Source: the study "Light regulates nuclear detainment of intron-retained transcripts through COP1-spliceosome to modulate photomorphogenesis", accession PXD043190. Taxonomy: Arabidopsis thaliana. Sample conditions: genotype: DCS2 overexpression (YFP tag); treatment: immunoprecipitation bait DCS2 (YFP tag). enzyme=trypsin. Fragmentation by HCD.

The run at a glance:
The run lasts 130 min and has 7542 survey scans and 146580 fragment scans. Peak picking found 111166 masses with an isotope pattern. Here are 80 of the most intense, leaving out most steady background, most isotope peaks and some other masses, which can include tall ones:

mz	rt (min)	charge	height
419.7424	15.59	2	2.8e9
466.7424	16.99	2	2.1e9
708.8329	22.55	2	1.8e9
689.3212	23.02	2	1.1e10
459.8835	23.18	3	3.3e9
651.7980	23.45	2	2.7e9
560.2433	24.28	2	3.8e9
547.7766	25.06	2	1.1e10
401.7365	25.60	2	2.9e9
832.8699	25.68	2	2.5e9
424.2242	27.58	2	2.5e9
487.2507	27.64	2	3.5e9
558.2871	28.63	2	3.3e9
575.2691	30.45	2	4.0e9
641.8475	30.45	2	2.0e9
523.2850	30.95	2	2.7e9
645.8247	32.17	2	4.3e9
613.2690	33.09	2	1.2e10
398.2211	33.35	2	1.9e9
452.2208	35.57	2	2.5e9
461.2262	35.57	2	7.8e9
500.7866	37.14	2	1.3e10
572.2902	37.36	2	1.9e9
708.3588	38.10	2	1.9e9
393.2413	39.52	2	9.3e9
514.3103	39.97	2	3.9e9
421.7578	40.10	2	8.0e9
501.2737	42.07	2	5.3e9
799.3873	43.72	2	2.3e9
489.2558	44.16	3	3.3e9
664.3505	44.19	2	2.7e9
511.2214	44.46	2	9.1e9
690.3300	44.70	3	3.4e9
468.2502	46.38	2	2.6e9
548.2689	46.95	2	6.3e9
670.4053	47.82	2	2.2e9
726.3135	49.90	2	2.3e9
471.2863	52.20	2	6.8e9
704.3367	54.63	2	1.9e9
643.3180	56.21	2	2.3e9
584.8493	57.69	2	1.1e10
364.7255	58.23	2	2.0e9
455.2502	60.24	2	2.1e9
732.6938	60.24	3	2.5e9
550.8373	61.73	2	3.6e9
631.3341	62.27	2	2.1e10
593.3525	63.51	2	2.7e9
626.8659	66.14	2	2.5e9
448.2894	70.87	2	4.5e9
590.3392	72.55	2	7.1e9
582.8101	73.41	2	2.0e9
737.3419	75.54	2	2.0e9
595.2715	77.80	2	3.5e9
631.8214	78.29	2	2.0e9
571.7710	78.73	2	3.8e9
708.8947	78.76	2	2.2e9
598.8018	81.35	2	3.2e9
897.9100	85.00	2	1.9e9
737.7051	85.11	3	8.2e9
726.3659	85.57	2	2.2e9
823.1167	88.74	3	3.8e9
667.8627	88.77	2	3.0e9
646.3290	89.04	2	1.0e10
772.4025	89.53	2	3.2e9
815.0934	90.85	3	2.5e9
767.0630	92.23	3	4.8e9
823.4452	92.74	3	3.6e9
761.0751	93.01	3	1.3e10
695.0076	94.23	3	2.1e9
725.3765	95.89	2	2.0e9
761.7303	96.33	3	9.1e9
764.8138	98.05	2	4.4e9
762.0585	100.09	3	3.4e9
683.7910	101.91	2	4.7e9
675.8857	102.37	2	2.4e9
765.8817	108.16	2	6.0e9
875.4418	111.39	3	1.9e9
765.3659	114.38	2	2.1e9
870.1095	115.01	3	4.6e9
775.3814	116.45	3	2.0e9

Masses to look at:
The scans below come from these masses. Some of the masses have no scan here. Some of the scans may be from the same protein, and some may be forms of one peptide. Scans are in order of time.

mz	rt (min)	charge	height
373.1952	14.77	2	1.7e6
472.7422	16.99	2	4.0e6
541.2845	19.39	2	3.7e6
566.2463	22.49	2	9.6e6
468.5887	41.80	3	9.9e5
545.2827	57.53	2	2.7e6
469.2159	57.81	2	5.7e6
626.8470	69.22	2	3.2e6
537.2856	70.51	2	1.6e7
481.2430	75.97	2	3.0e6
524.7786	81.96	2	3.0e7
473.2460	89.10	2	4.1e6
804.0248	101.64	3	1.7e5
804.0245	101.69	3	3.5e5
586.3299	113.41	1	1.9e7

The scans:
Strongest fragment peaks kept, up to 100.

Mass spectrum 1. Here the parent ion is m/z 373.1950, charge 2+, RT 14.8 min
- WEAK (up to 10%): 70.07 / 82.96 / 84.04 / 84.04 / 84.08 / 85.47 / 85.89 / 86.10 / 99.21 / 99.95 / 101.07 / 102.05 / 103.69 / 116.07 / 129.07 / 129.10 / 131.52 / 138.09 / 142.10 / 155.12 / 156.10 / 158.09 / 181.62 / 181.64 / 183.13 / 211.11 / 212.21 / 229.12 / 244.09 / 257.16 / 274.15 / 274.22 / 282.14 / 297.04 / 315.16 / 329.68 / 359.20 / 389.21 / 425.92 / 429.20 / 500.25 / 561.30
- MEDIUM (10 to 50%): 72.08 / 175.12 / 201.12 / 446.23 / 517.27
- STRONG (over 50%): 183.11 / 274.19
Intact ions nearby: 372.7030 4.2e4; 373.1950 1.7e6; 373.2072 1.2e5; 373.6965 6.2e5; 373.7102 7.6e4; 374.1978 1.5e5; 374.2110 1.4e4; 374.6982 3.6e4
Candidates, best first:
* EVAGDVR	99%
Protein: Elongation factor 2 (LOS1, Q9ASR1)
Fragment annotation:
72.08	imm. V
84.04	imm. E-H2O
101.07	int(AG-CO)
102.05	a1
129.07	int(AG)
158.09	y1-NH3
175.12	y1
201.12	a2
211.11	b2-H2O
229.12	b2
244.09	int(AGD)
257.16	y2-NH3
274.19	y2
282.14	b3-H2O
389.21	y3
446.23	y4
500.25	y5-NH3
517.27	y5

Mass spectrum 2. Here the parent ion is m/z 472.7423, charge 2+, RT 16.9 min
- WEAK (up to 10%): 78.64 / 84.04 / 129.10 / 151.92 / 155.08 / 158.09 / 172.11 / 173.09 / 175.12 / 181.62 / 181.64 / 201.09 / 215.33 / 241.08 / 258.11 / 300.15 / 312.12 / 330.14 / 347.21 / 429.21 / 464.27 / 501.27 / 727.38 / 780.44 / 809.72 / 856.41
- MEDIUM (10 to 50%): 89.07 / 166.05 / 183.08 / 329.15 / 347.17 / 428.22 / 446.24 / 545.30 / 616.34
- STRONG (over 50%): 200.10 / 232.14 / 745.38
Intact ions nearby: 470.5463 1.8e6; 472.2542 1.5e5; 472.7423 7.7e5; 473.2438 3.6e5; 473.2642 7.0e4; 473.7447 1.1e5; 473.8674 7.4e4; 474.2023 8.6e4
Against scan 1, this peptide measures about 199.09 Da heavier. The peaks in common include that scan's y1 and y4. Shifted by that mass: that scan's b2 to 428.22 (b4 here).
Candidates, best first:
* AQEVAGDVR	99%
Protein: Elongation factor 2 (LOS1, Q9ASR1)
Fragment annotation:
84.04	imm. E-H2O
158.09	y1-NH3
172.11	a2
175.12	y1
183.08	b2-NH3
200.10	b2
258.11	int(QE)
300.15	int(EVA)
312.12	b3-NH3
329.15	b3
428.22	b4
429.21	y4-NH3
446.24	y4
616.34	y6
727.38	y7-H2O
745.38	y7
856.41	y8-NH3

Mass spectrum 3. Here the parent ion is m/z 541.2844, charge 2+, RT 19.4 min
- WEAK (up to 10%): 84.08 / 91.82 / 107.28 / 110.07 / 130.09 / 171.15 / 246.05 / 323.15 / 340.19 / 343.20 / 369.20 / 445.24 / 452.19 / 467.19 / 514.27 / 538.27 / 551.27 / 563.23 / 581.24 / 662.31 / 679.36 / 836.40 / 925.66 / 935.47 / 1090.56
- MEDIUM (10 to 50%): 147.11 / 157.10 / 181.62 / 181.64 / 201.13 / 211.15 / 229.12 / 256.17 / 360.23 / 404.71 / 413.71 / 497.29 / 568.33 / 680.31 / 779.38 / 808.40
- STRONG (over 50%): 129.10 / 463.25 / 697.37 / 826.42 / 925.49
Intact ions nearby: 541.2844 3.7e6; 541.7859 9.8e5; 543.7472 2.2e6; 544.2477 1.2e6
Candidates, best first:
* GVVEEAHNVK	99%
Protein: Probable esterase KAI2 (KAI2, Q9SZU7)
Fragment annotation:
84.08	imm. K-NH3
110.07	imm. H
129.10	a2
130.09	y1-NH3
147.11	y1
157.10	b2
201.13	int(VE-CO)
229.12	int(VE)
256.17	b3
323.15	int(AHN)
340.19	y6-H2O^2
343.20	y3-NH3
360.23	y3
404.71	y7-H2O^2
413.71	y7^2
463.25	y8^2
467.19	int(EEAH)
497.29	y4
568.33	y5
679.36	y6-H2O
697.37	y6
808.40	y7-H2O
826.42	y7
836.40	b8
925.49	y8
935.47	b9

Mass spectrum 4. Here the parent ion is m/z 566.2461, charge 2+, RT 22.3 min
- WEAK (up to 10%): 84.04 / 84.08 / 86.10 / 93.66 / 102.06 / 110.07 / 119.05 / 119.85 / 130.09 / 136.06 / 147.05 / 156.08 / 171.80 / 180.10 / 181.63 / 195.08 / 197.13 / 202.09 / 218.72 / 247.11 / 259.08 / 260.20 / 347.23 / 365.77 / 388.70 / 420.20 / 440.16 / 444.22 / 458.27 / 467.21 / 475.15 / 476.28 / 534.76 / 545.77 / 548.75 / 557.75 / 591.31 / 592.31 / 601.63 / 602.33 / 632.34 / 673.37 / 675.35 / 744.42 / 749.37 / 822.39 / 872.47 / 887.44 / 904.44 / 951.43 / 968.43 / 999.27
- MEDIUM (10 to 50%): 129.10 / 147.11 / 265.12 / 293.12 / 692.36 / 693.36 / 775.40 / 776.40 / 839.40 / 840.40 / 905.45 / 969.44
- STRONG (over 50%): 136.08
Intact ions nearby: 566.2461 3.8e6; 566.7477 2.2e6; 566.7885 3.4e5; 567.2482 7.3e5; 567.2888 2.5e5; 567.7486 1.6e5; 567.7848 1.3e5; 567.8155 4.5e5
Candidates, best first:
* YEM(+15.99)TDESLK	99%
Protein: Elongation factor 2 (LOS1, Q9ASR1)
Fragment annotation:
84.04	imm. E-H2O
84.08	imm. K-NH3
86.10	imm. L/I
102.06	imm. E
129.10	y1-H2O
130.09	y1-NH3
136.08	imm. Y
147.11	y1
260.20	y2
265.12	a2
293.12	b2
347.23	y3
420.20	y7^2
440.16	b3
458.27	y4-H2O
476.28	y4
591.31	y5
692.36	y6
775.40	y7-CH4SO
839.40	y7
904.44	y8-CH4SO
968.43	y8

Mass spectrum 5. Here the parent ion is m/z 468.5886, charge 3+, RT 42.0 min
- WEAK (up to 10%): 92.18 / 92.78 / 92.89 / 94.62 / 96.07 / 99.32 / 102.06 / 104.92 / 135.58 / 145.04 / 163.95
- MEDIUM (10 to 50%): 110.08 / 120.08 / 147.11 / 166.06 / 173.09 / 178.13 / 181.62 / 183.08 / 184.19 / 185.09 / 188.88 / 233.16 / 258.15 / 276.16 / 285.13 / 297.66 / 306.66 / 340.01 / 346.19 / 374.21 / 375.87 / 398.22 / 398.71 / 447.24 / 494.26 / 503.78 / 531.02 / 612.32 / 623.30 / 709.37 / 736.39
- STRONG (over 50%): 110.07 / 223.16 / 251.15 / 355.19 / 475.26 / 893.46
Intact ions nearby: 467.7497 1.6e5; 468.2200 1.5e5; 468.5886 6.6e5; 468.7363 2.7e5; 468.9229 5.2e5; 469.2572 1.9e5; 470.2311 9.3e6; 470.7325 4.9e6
Candidates, best first:
* IFHLPSPHTAQR	99%
Protein: Elongation factor 2 (LOS1, Q9ASR1)
Fragment annotation:
110.07	imm. H
120.08	imm. F
173.09	int(TA)
185.09	int(PS)
223.16	int(HL-CO)
233.16	a2
251.15	int(HL)
285.13	int(FH)
297.66	y5-H2O^2
306.66	y5^2
346.19	y6-H2O^2
355.19	y6^2
374.21	y3
398.22	b3
398.71	y7^2
447.24	y8^2
475.26	y4
503.78	y9^2
612.32	y5
709.37	y6
893.46	y8

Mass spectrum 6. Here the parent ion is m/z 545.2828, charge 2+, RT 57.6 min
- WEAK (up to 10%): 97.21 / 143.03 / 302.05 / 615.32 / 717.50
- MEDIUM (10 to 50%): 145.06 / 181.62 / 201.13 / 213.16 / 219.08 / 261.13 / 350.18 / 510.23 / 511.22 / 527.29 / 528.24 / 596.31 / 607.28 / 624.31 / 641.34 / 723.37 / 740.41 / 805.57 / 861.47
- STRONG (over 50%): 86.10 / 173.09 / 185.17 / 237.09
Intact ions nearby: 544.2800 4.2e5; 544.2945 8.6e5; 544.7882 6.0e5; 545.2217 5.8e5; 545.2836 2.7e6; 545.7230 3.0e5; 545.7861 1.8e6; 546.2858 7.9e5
Candidates, best first:
* VIENANVIM(+15.99)A	99%
Protein: Elongation factor 2 (LOS1, Q9ASR1)
Fragment annotation:
86.10	imm. L/I
173.09	y2-CH4SO
185.17	a2
213.16	b2
219.08	y2-H2O
237.09	y2
350.18	y3
527.29	b5
624.31	b6-NH3
641.34	b6
723.37	b7-NH3
740.41	b7

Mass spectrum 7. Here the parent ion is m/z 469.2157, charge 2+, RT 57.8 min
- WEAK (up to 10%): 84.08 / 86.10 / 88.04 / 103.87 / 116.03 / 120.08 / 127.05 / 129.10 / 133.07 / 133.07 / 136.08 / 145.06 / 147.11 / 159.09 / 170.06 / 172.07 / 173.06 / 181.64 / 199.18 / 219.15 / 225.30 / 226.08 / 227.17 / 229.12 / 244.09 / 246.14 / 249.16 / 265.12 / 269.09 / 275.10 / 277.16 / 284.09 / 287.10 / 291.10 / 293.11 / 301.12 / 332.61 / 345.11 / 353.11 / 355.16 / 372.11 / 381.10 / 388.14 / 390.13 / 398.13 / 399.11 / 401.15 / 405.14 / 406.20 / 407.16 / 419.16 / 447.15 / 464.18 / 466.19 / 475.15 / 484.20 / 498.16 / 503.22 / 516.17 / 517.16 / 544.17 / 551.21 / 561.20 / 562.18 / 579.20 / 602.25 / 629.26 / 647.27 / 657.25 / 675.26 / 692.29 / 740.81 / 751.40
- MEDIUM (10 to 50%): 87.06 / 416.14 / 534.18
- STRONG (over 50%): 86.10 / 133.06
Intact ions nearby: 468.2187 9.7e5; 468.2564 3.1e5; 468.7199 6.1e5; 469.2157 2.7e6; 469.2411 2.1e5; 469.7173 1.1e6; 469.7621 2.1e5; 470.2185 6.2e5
Candidates, best first:
* DGNEYLIN	99%
Protein: Elongation factor 2 (LOS1, Q9ASR1)
Fragment annotation:
86.10	imm. L/I
87.06	imm. N
88.04	a1
116.03	y1-NH3
133.06	y1
136.08	imm. Y
145.06	a2
172.07	int(GN)
173.06	b2
199.18	int(LI-CO)
226.08	int(NE-H2O)
227.17	int(LI)
229.12	y2-NH3
244.09	int(NE)
246.14	y2
249.16	int(YL-CO)
265.12	int(EY-CO)
269.09	b3-H2O
275.10	int(EY-H2O)
277.16	int(YL)
287.10	b3
293.11	int(EY)
301.12	int(GNE)
388.14	a4
398.13	b4-H2O
399.11	b4-NH3
406.20	int(EYL)
407.16	int(NEY)
416.14	b4
464.18	int(GNEY)
551.21	a5
561.20	b5-H2O
562.18	b5-NH3
579.20	b5
675.26	b6-NH3
692.29	b6

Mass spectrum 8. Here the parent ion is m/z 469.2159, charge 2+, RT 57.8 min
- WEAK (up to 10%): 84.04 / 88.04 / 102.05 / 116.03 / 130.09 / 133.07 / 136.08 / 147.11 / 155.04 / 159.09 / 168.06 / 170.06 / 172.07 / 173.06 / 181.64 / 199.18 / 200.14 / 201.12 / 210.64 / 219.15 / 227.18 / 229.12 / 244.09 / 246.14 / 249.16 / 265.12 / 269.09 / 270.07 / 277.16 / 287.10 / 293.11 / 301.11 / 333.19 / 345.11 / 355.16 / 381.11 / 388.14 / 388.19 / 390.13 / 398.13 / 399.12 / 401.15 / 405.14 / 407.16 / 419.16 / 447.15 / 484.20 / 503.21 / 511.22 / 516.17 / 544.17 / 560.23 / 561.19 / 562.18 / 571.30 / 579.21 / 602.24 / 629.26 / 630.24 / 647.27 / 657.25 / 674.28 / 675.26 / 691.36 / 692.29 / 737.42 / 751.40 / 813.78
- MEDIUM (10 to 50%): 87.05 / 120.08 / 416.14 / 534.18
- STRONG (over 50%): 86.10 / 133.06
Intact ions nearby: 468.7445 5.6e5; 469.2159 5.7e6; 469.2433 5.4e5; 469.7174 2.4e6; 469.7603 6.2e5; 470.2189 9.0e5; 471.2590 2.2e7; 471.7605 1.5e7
The same precursor as scan 7 and at about the same time. The peaks in common include that scan's b2, b3, b4, b5, b6, y1 and y2.
Candidates, best first:
* DGNEYLIN	99%
Protein: Elongation factor 2 (LOS1, Q9ASR1)
Fragment annotation:
84.04	imm. E-H2O
86.10	imm. L/I
87.05	imm. N
88.04	a1
102.05	imm. E
116.03	y1-NH3
133.06	y1
136.08	imm. Y
155.04	b2-H2O
172.07	int(GN)
173.06	b2
199.18	int(LI-CO)
227.18	int(LI)
229.12	y2-NH3
244.09	int(NE)
246.14	y2
249.16	int(YL-CO)
265.12	int(EY-CO)
269.09	b3-H2O
270.07	b3-NH3
277.16	int(YL)
287.10	b3
293.11	int(EY)
301.11	int(GNE)
398.13	b4-H2O
399.12	b4-NH3
407.16	int(NEY)
416.14	b4
562.18	b5-NH3
579.21	b5
674.28	b6-H2O
675.26	b6-NH3
692.29	b6

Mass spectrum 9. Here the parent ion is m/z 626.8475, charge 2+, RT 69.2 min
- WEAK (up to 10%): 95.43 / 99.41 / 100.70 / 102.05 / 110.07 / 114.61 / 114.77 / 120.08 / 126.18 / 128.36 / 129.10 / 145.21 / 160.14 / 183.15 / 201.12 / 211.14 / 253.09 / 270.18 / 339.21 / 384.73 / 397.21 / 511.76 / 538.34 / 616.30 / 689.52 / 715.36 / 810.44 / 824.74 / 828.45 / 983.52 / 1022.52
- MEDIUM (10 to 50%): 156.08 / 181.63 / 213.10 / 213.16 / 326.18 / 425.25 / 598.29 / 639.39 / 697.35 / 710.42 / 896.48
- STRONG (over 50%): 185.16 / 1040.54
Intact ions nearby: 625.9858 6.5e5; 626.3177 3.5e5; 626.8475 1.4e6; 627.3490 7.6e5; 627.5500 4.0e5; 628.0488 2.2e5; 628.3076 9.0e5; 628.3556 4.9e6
Candidates, best first:
* VIGSGEATIVLGH	99%
Protein: Probable esterase KAI2 (KAI2, Q9SZU7)
Fragment annotation:
102.05	imm. E
110.07	imm. H
156.08	y1
185.16	a2
213.10	y2
213.16	b2
270.18	b3
326.18	y3
339.21	b4-H2O
425.25	y4
511.76	y11-H2O^2
538.34	y5
639.39	y6
697.35	b8-H2O
710.42	y7
715.36	b8
810.44	b9-H2O
828.45	b9
896.48	y9
983.52	y10
1022.52	y11-H2O
1040.54	y11

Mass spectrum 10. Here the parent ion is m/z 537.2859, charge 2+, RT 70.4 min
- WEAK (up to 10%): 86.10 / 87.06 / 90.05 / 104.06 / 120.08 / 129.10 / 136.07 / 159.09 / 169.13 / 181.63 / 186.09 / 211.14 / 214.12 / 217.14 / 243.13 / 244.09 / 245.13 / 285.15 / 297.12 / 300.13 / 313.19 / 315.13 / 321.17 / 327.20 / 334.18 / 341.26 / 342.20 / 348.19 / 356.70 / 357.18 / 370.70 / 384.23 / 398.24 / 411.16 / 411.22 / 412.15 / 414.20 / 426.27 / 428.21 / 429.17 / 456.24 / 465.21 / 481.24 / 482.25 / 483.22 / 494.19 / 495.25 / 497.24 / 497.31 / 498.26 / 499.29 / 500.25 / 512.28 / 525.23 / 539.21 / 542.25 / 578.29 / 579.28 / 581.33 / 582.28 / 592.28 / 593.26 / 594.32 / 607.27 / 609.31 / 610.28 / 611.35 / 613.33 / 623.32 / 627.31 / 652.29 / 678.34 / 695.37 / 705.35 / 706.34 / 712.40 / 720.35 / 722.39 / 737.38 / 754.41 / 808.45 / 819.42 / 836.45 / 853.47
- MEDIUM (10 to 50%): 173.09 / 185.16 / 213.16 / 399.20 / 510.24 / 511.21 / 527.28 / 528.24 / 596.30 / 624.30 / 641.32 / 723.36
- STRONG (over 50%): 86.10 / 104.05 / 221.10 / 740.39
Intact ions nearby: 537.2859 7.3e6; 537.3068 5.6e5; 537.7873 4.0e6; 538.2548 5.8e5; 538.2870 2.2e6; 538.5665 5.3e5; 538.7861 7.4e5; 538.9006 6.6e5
Compared with scan 6, this peptide measures about 15.99 Da lighter. The peaks in common include scan 6's b2, b5, b6 and b7. Shifted by that mass: scan 6's y2 to 221.10, y3 to 334.18.
Candidates, best first:
* VIENANVIMA	99%
Protein: Elongation factor 2 (LOS1, Q9ASR1)
Fragment annotation:
86.10	imm. L/I
87.06	imm. N
90.05	y1
104.05	imm. M
185.16	a2
186.09	int(NA)
213.16	b2
214.12	int(NV)
217.14	int(IM-CO)
221.10	y2
243.13	int(IE)
244.09	int(EN)
245.13	int(IM)
285.15	int(ANV)
297.12	int(ENA-H2O)
300.13	int(NAN)
315.13	int(ENA)
327.20	int(NVI)
334.18	y3
342.20	b3
357.18	int(IEN)
398.24	int(ANVI)
399.20	int(NANV)
428.21	int(IENA)
429.17	int(ENAN)
456.24	b4
499.29	a5
527.28	b5
613.33	a6
623.32	b6-H2O
624.30	b6-NH3
641.32	b6
712.40	a7
722.39	b7-H2O
723.36	b7-NH3
740.39	b7
836.45	b8-NH3
853.47	b8

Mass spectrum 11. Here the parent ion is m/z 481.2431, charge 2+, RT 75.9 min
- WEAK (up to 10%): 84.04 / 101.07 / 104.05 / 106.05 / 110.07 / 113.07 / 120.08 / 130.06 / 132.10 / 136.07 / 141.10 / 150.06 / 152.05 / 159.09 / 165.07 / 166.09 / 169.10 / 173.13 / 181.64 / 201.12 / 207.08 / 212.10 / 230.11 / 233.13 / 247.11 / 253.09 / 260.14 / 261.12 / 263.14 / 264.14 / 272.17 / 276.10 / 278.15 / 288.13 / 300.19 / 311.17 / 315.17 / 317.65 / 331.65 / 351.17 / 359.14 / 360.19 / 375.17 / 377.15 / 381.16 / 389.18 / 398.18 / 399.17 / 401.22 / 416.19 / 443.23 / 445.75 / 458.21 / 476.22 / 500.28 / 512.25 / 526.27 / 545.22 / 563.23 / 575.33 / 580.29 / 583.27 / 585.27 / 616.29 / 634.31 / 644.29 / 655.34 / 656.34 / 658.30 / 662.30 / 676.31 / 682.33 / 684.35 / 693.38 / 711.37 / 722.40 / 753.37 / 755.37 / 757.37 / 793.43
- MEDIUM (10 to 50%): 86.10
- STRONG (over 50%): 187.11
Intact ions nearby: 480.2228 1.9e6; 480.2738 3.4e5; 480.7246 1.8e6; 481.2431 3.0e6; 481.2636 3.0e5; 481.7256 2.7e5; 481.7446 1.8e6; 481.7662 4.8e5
Candidates, best first:
* VM(+15.99)QTWLPA	98%
Protein: Elongation factor 2 (LOS1, Q9ASR1)
Fragment annotation:
84.04	imm. Q-NH3
86.10	imm. L/I
101.07	imm. Q
104.05	imm. M
159.09	imm. W
169.10	y2-H2O
187.11	y2
212.10	int(QT-H2O)
230.11	int(QT)
247.11	b2
260.14	int(TW-CO)
276.10	int(M(+15.99)Q)
288.13	int(TW)
300.19	y3
311.17	b3-CH4SO
359.14	int(M(+15.99)QT-H2O)
375.17	b3
377.15	int(M(+15.99)QT)
398.18	int(QTW-H2O)
401.22	int(TWL)
416.19	int(QTW)
458.21	b4-H2O
476.22	b4
563.23	int(M(+15.99)QTW)
634.31	a5
644.29	b5-H2O
662.30	b5
757.37	b6-H2O

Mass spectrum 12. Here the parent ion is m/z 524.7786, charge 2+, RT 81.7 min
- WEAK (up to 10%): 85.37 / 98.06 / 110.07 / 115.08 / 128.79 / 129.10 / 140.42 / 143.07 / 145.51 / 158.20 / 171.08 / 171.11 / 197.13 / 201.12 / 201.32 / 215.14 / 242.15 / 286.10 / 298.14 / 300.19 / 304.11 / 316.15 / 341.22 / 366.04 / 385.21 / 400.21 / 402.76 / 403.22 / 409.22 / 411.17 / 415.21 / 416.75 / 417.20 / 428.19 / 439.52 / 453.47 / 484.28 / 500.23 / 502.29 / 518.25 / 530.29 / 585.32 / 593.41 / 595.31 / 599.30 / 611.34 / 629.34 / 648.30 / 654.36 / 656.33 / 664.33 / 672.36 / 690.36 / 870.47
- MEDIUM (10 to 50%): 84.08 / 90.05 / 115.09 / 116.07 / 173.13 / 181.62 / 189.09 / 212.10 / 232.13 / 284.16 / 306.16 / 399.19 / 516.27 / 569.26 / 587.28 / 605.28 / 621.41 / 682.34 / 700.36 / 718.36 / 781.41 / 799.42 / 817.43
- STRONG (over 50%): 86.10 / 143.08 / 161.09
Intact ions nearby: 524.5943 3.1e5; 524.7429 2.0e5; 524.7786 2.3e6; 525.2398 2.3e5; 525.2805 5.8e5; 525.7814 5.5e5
Candidates, best first:
* STLTDSLVAAA	99%
Protein: Elongation factor 2 (LOS1, Q9ASR1)
Fragment annotation:
86.10	imm. L/I
90.05	y1
143.08	y2-H2O
161.09	y2
171.08	b2-H2O
171.11	int(VA)
173.13	int(SL-CO)
189.09	b2
197.13	int(TL-H2O)
201.12	int(SL)
215.14	int(TL)
232.13	y3
242.15	int(VAA)
284.16	b3-H2O
286.10	int(TDS-H2O)
298.14	int(DSL-H2O)
300.19	int(SLV)
304.11	int(TDS)
316.15	int(DSL)
385.21	b4-H2O
403.22	b4
417.20	int(LTDS)
500.23	b5-H2O
516.27	precursor-NH3^2
518.25	b5
587.28	b6-H2O
605.28	b6
700.36	b7-H2O
718.36	b7
799.42	b8-H2O
817.43	b8
870.47	b9-H2O

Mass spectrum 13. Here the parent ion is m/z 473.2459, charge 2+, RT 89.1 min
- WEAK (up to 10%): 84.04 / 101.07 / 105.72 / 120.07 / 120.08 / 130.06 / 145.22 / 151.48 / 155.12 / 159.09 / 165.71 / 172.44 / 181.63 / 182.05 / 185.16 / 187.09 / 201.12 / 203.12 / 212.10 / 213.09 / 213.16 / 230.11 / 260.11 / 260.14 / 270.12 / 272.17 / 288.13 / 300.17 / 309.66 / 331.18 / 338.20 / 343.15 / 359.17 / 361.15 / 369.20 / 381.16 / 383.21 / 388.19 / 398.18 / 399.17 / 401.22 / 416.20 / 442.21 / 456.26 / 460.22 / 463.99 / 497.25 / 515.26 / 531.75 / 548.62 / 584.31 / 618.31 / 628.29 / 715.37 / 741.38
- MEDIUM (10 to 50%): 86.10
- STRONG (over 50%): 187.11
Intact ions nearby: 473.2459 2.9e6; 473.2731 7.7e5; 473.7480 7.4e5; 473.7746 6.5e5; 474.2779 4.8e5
Relative to scan 11, this peptide measures about 15.99 Da lighter. The peaks in common include that scan's y2. Moved by the same mass: that scan's b3 to 359.17, b4 to 460.22.
Candidates, best first:
* VMQTWLPA	90%
Protein: Elongation factor 2 (LOS1, Q9ASR1)
Fragment annotation:
84.04	imm. Q-NH3
86.10	imm. L/I
101.07	imm. Q
159.09	imm. W
187.11	y2
203.12	a2
212.10	int(QT-H2O)
230.11	int(QT)
260.11	int(MQ)
260.14	int(TW-CO)
270.12	int(TW-H2O)
288.13	int(TW)
331.18	a3
359.17	b3
361.15	int(MQT)
383.21	int(TWL-H2O)
398.18	int(QTW-H2O)
401.22	int(TWL)
416.20	int(QTW)
442.21	b4-H2O
460.22	b4
628.29	b5-H2O
715.37	y6
741.38	b6-H2O

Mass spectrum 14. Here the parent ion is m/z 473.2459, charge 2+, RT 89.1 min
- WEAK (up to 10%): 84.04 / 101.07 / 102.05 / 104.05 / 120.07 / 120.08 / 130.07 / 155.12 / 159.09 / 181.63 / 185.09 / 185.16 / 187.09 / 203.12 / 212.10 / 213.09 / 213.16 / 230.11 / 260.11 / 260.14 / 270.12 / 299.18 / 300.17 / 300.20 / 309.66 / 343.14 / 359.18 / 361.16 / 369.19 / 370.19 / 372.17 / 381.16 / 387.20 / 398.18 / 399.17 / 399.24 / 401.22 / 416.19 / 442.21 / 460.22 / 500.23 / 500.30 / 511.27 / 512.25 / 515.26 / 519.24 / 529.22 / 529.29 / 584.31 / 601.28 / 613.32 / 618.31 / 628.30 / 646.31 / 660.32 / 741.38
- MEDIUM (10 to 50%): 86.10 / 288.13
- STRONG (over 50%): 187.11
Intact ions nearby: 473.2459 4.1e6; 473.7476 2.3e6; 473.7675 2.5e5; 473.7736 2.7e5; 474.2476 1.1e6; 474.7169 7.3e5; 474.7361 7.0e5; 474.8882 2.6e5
Same precursor as scan 13 and at about the same time. Recurring here: scan 13's b3, b4 and y2.
Candidates, best first:
* VMQTWLPA	90%
Protein: Elongation factor 2 (LOS1, Q9ASR1)
Fragment annotation:
84.04	imm. Q-NH3
86.10	imm. L/I
101.07	imm. Q
104.05	imm. M
159.09	imm. W
187.11	y2
203.12	a2
212.10	int(QT-H2O)
230.11	int(QT)
260.11	int(MQ)
260.14	int(TW-CO)
270.12	int(TW-H2O)
288.13	int(TW)
300.17	int(WL)
300.20	y3
343.14	int(MQT-H2O)
359.18	b3
361.16	int(MQT)
398.18	int(QTW-H2O)
401.22	int(TWL)
416.19	int(QTW)
442.21	b4-H2O
460.22	b4
618.31	a5
628.30	b5-H2O
646.31	b5
741.38	b6-H2O

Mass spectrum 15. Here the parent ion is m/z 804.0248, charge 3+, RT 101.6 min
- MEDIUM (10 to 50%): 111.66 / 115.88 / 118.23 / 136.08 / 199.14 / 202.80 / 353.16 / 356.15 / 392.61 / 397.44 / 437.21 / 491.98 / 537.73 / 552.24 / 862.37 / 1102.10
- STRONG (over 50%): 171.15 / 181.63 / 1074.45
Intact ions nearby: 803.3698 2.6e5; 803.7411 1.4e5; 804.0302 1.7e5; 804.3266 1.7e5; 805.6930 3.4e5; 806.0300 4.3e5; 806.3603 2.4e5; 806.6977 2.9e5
Candidates, best first:
* VVLYDNMGAGTTNPDYFDFDR	90%
Protein: Probable esterase KAI2 (KAI2, Q9SZU7)
Fragment annotation:
136.08	imm. Y
171.15	a2
199.14	b2
437.21	y3
537.73	y8^2
552.24	y4
862.37	y6
1074.45	y8

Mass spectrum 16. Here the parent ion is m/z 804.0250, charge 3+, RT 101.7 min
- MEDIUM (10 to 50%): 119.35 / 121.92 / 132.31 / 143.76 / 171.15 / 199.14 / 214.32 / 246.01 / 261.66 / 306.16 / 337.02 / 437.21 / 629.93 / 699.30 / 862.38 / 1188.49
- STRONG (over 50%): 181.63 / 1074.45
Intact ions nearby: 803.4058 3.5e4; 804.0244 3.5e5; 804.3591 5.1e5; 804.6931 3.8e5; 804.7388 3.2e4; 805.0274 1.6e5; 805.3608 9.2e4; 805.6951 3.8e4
The same precursor as scan 15 and at about the same time. Recurring here: scan 15's b2, y3, y6 and y8.
Candidates, best first:
* VVLYDNMGAGTTNPDYFDFDR	90%
Protein: Probable esterase KAI2 (KAI2, Q9SZU7)
Fragment annotation:
171.15	a2
199.14	b2
437.21	y3
699.30	y5
862.38	y6
1074.45	y8
1188.49	y9

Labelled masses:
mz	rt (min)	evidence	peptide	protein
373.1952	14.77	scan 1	EVAGDVR	LOS1
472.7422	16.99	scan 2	AQEVAGDVR	LOS1
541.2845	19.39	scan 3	GVVEEAHNVK	KAI2
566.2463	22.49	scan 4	YEM(+15.99)TDESLK	LOS1
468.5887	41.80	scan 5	IFHLPSPHTAQR	LOS1
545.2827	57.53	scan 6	VIENANVIM(+15.99)A	LOS1
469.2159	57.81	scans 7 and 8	DGNEYLIN	LOS1
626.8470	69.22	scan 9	VIGSGEATIVLGH	KAI2
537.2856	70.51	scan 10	VIENANVIMA	LOS1
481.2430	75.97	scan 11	VM(+15.99)QTWLPA	LOS1
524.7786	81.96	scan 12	STLTDSLVAAA	LOS1
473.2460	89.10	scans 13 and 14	VMQTWLPA	LOS1
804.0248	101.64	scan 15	VVLYDNMGAGTTNPDYFDFDR	KAI2
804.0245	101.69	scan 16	VVLYDNMGAGTTNPDYFDFDR	KAI2
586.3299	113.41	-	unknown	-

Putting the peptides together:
- Scans 1, 2, 4, 5, 6, 7, 8, 10, 11, 12, 13 and 14: 8 peptides of Elongation factor 2 (LOS1, Q9ASR1). These scans cover residues 33-43, 47-55, 79-87, 94-101, 181-190, 321-328 and 337-348 of its 843 residues.
- Scans 3, 9, 15 and 16: 3 peptides of Probable esterase KAI2 (KAI2, Q9SZU7). These scans cover residues 2-24 and 46-66 of its 270 residues.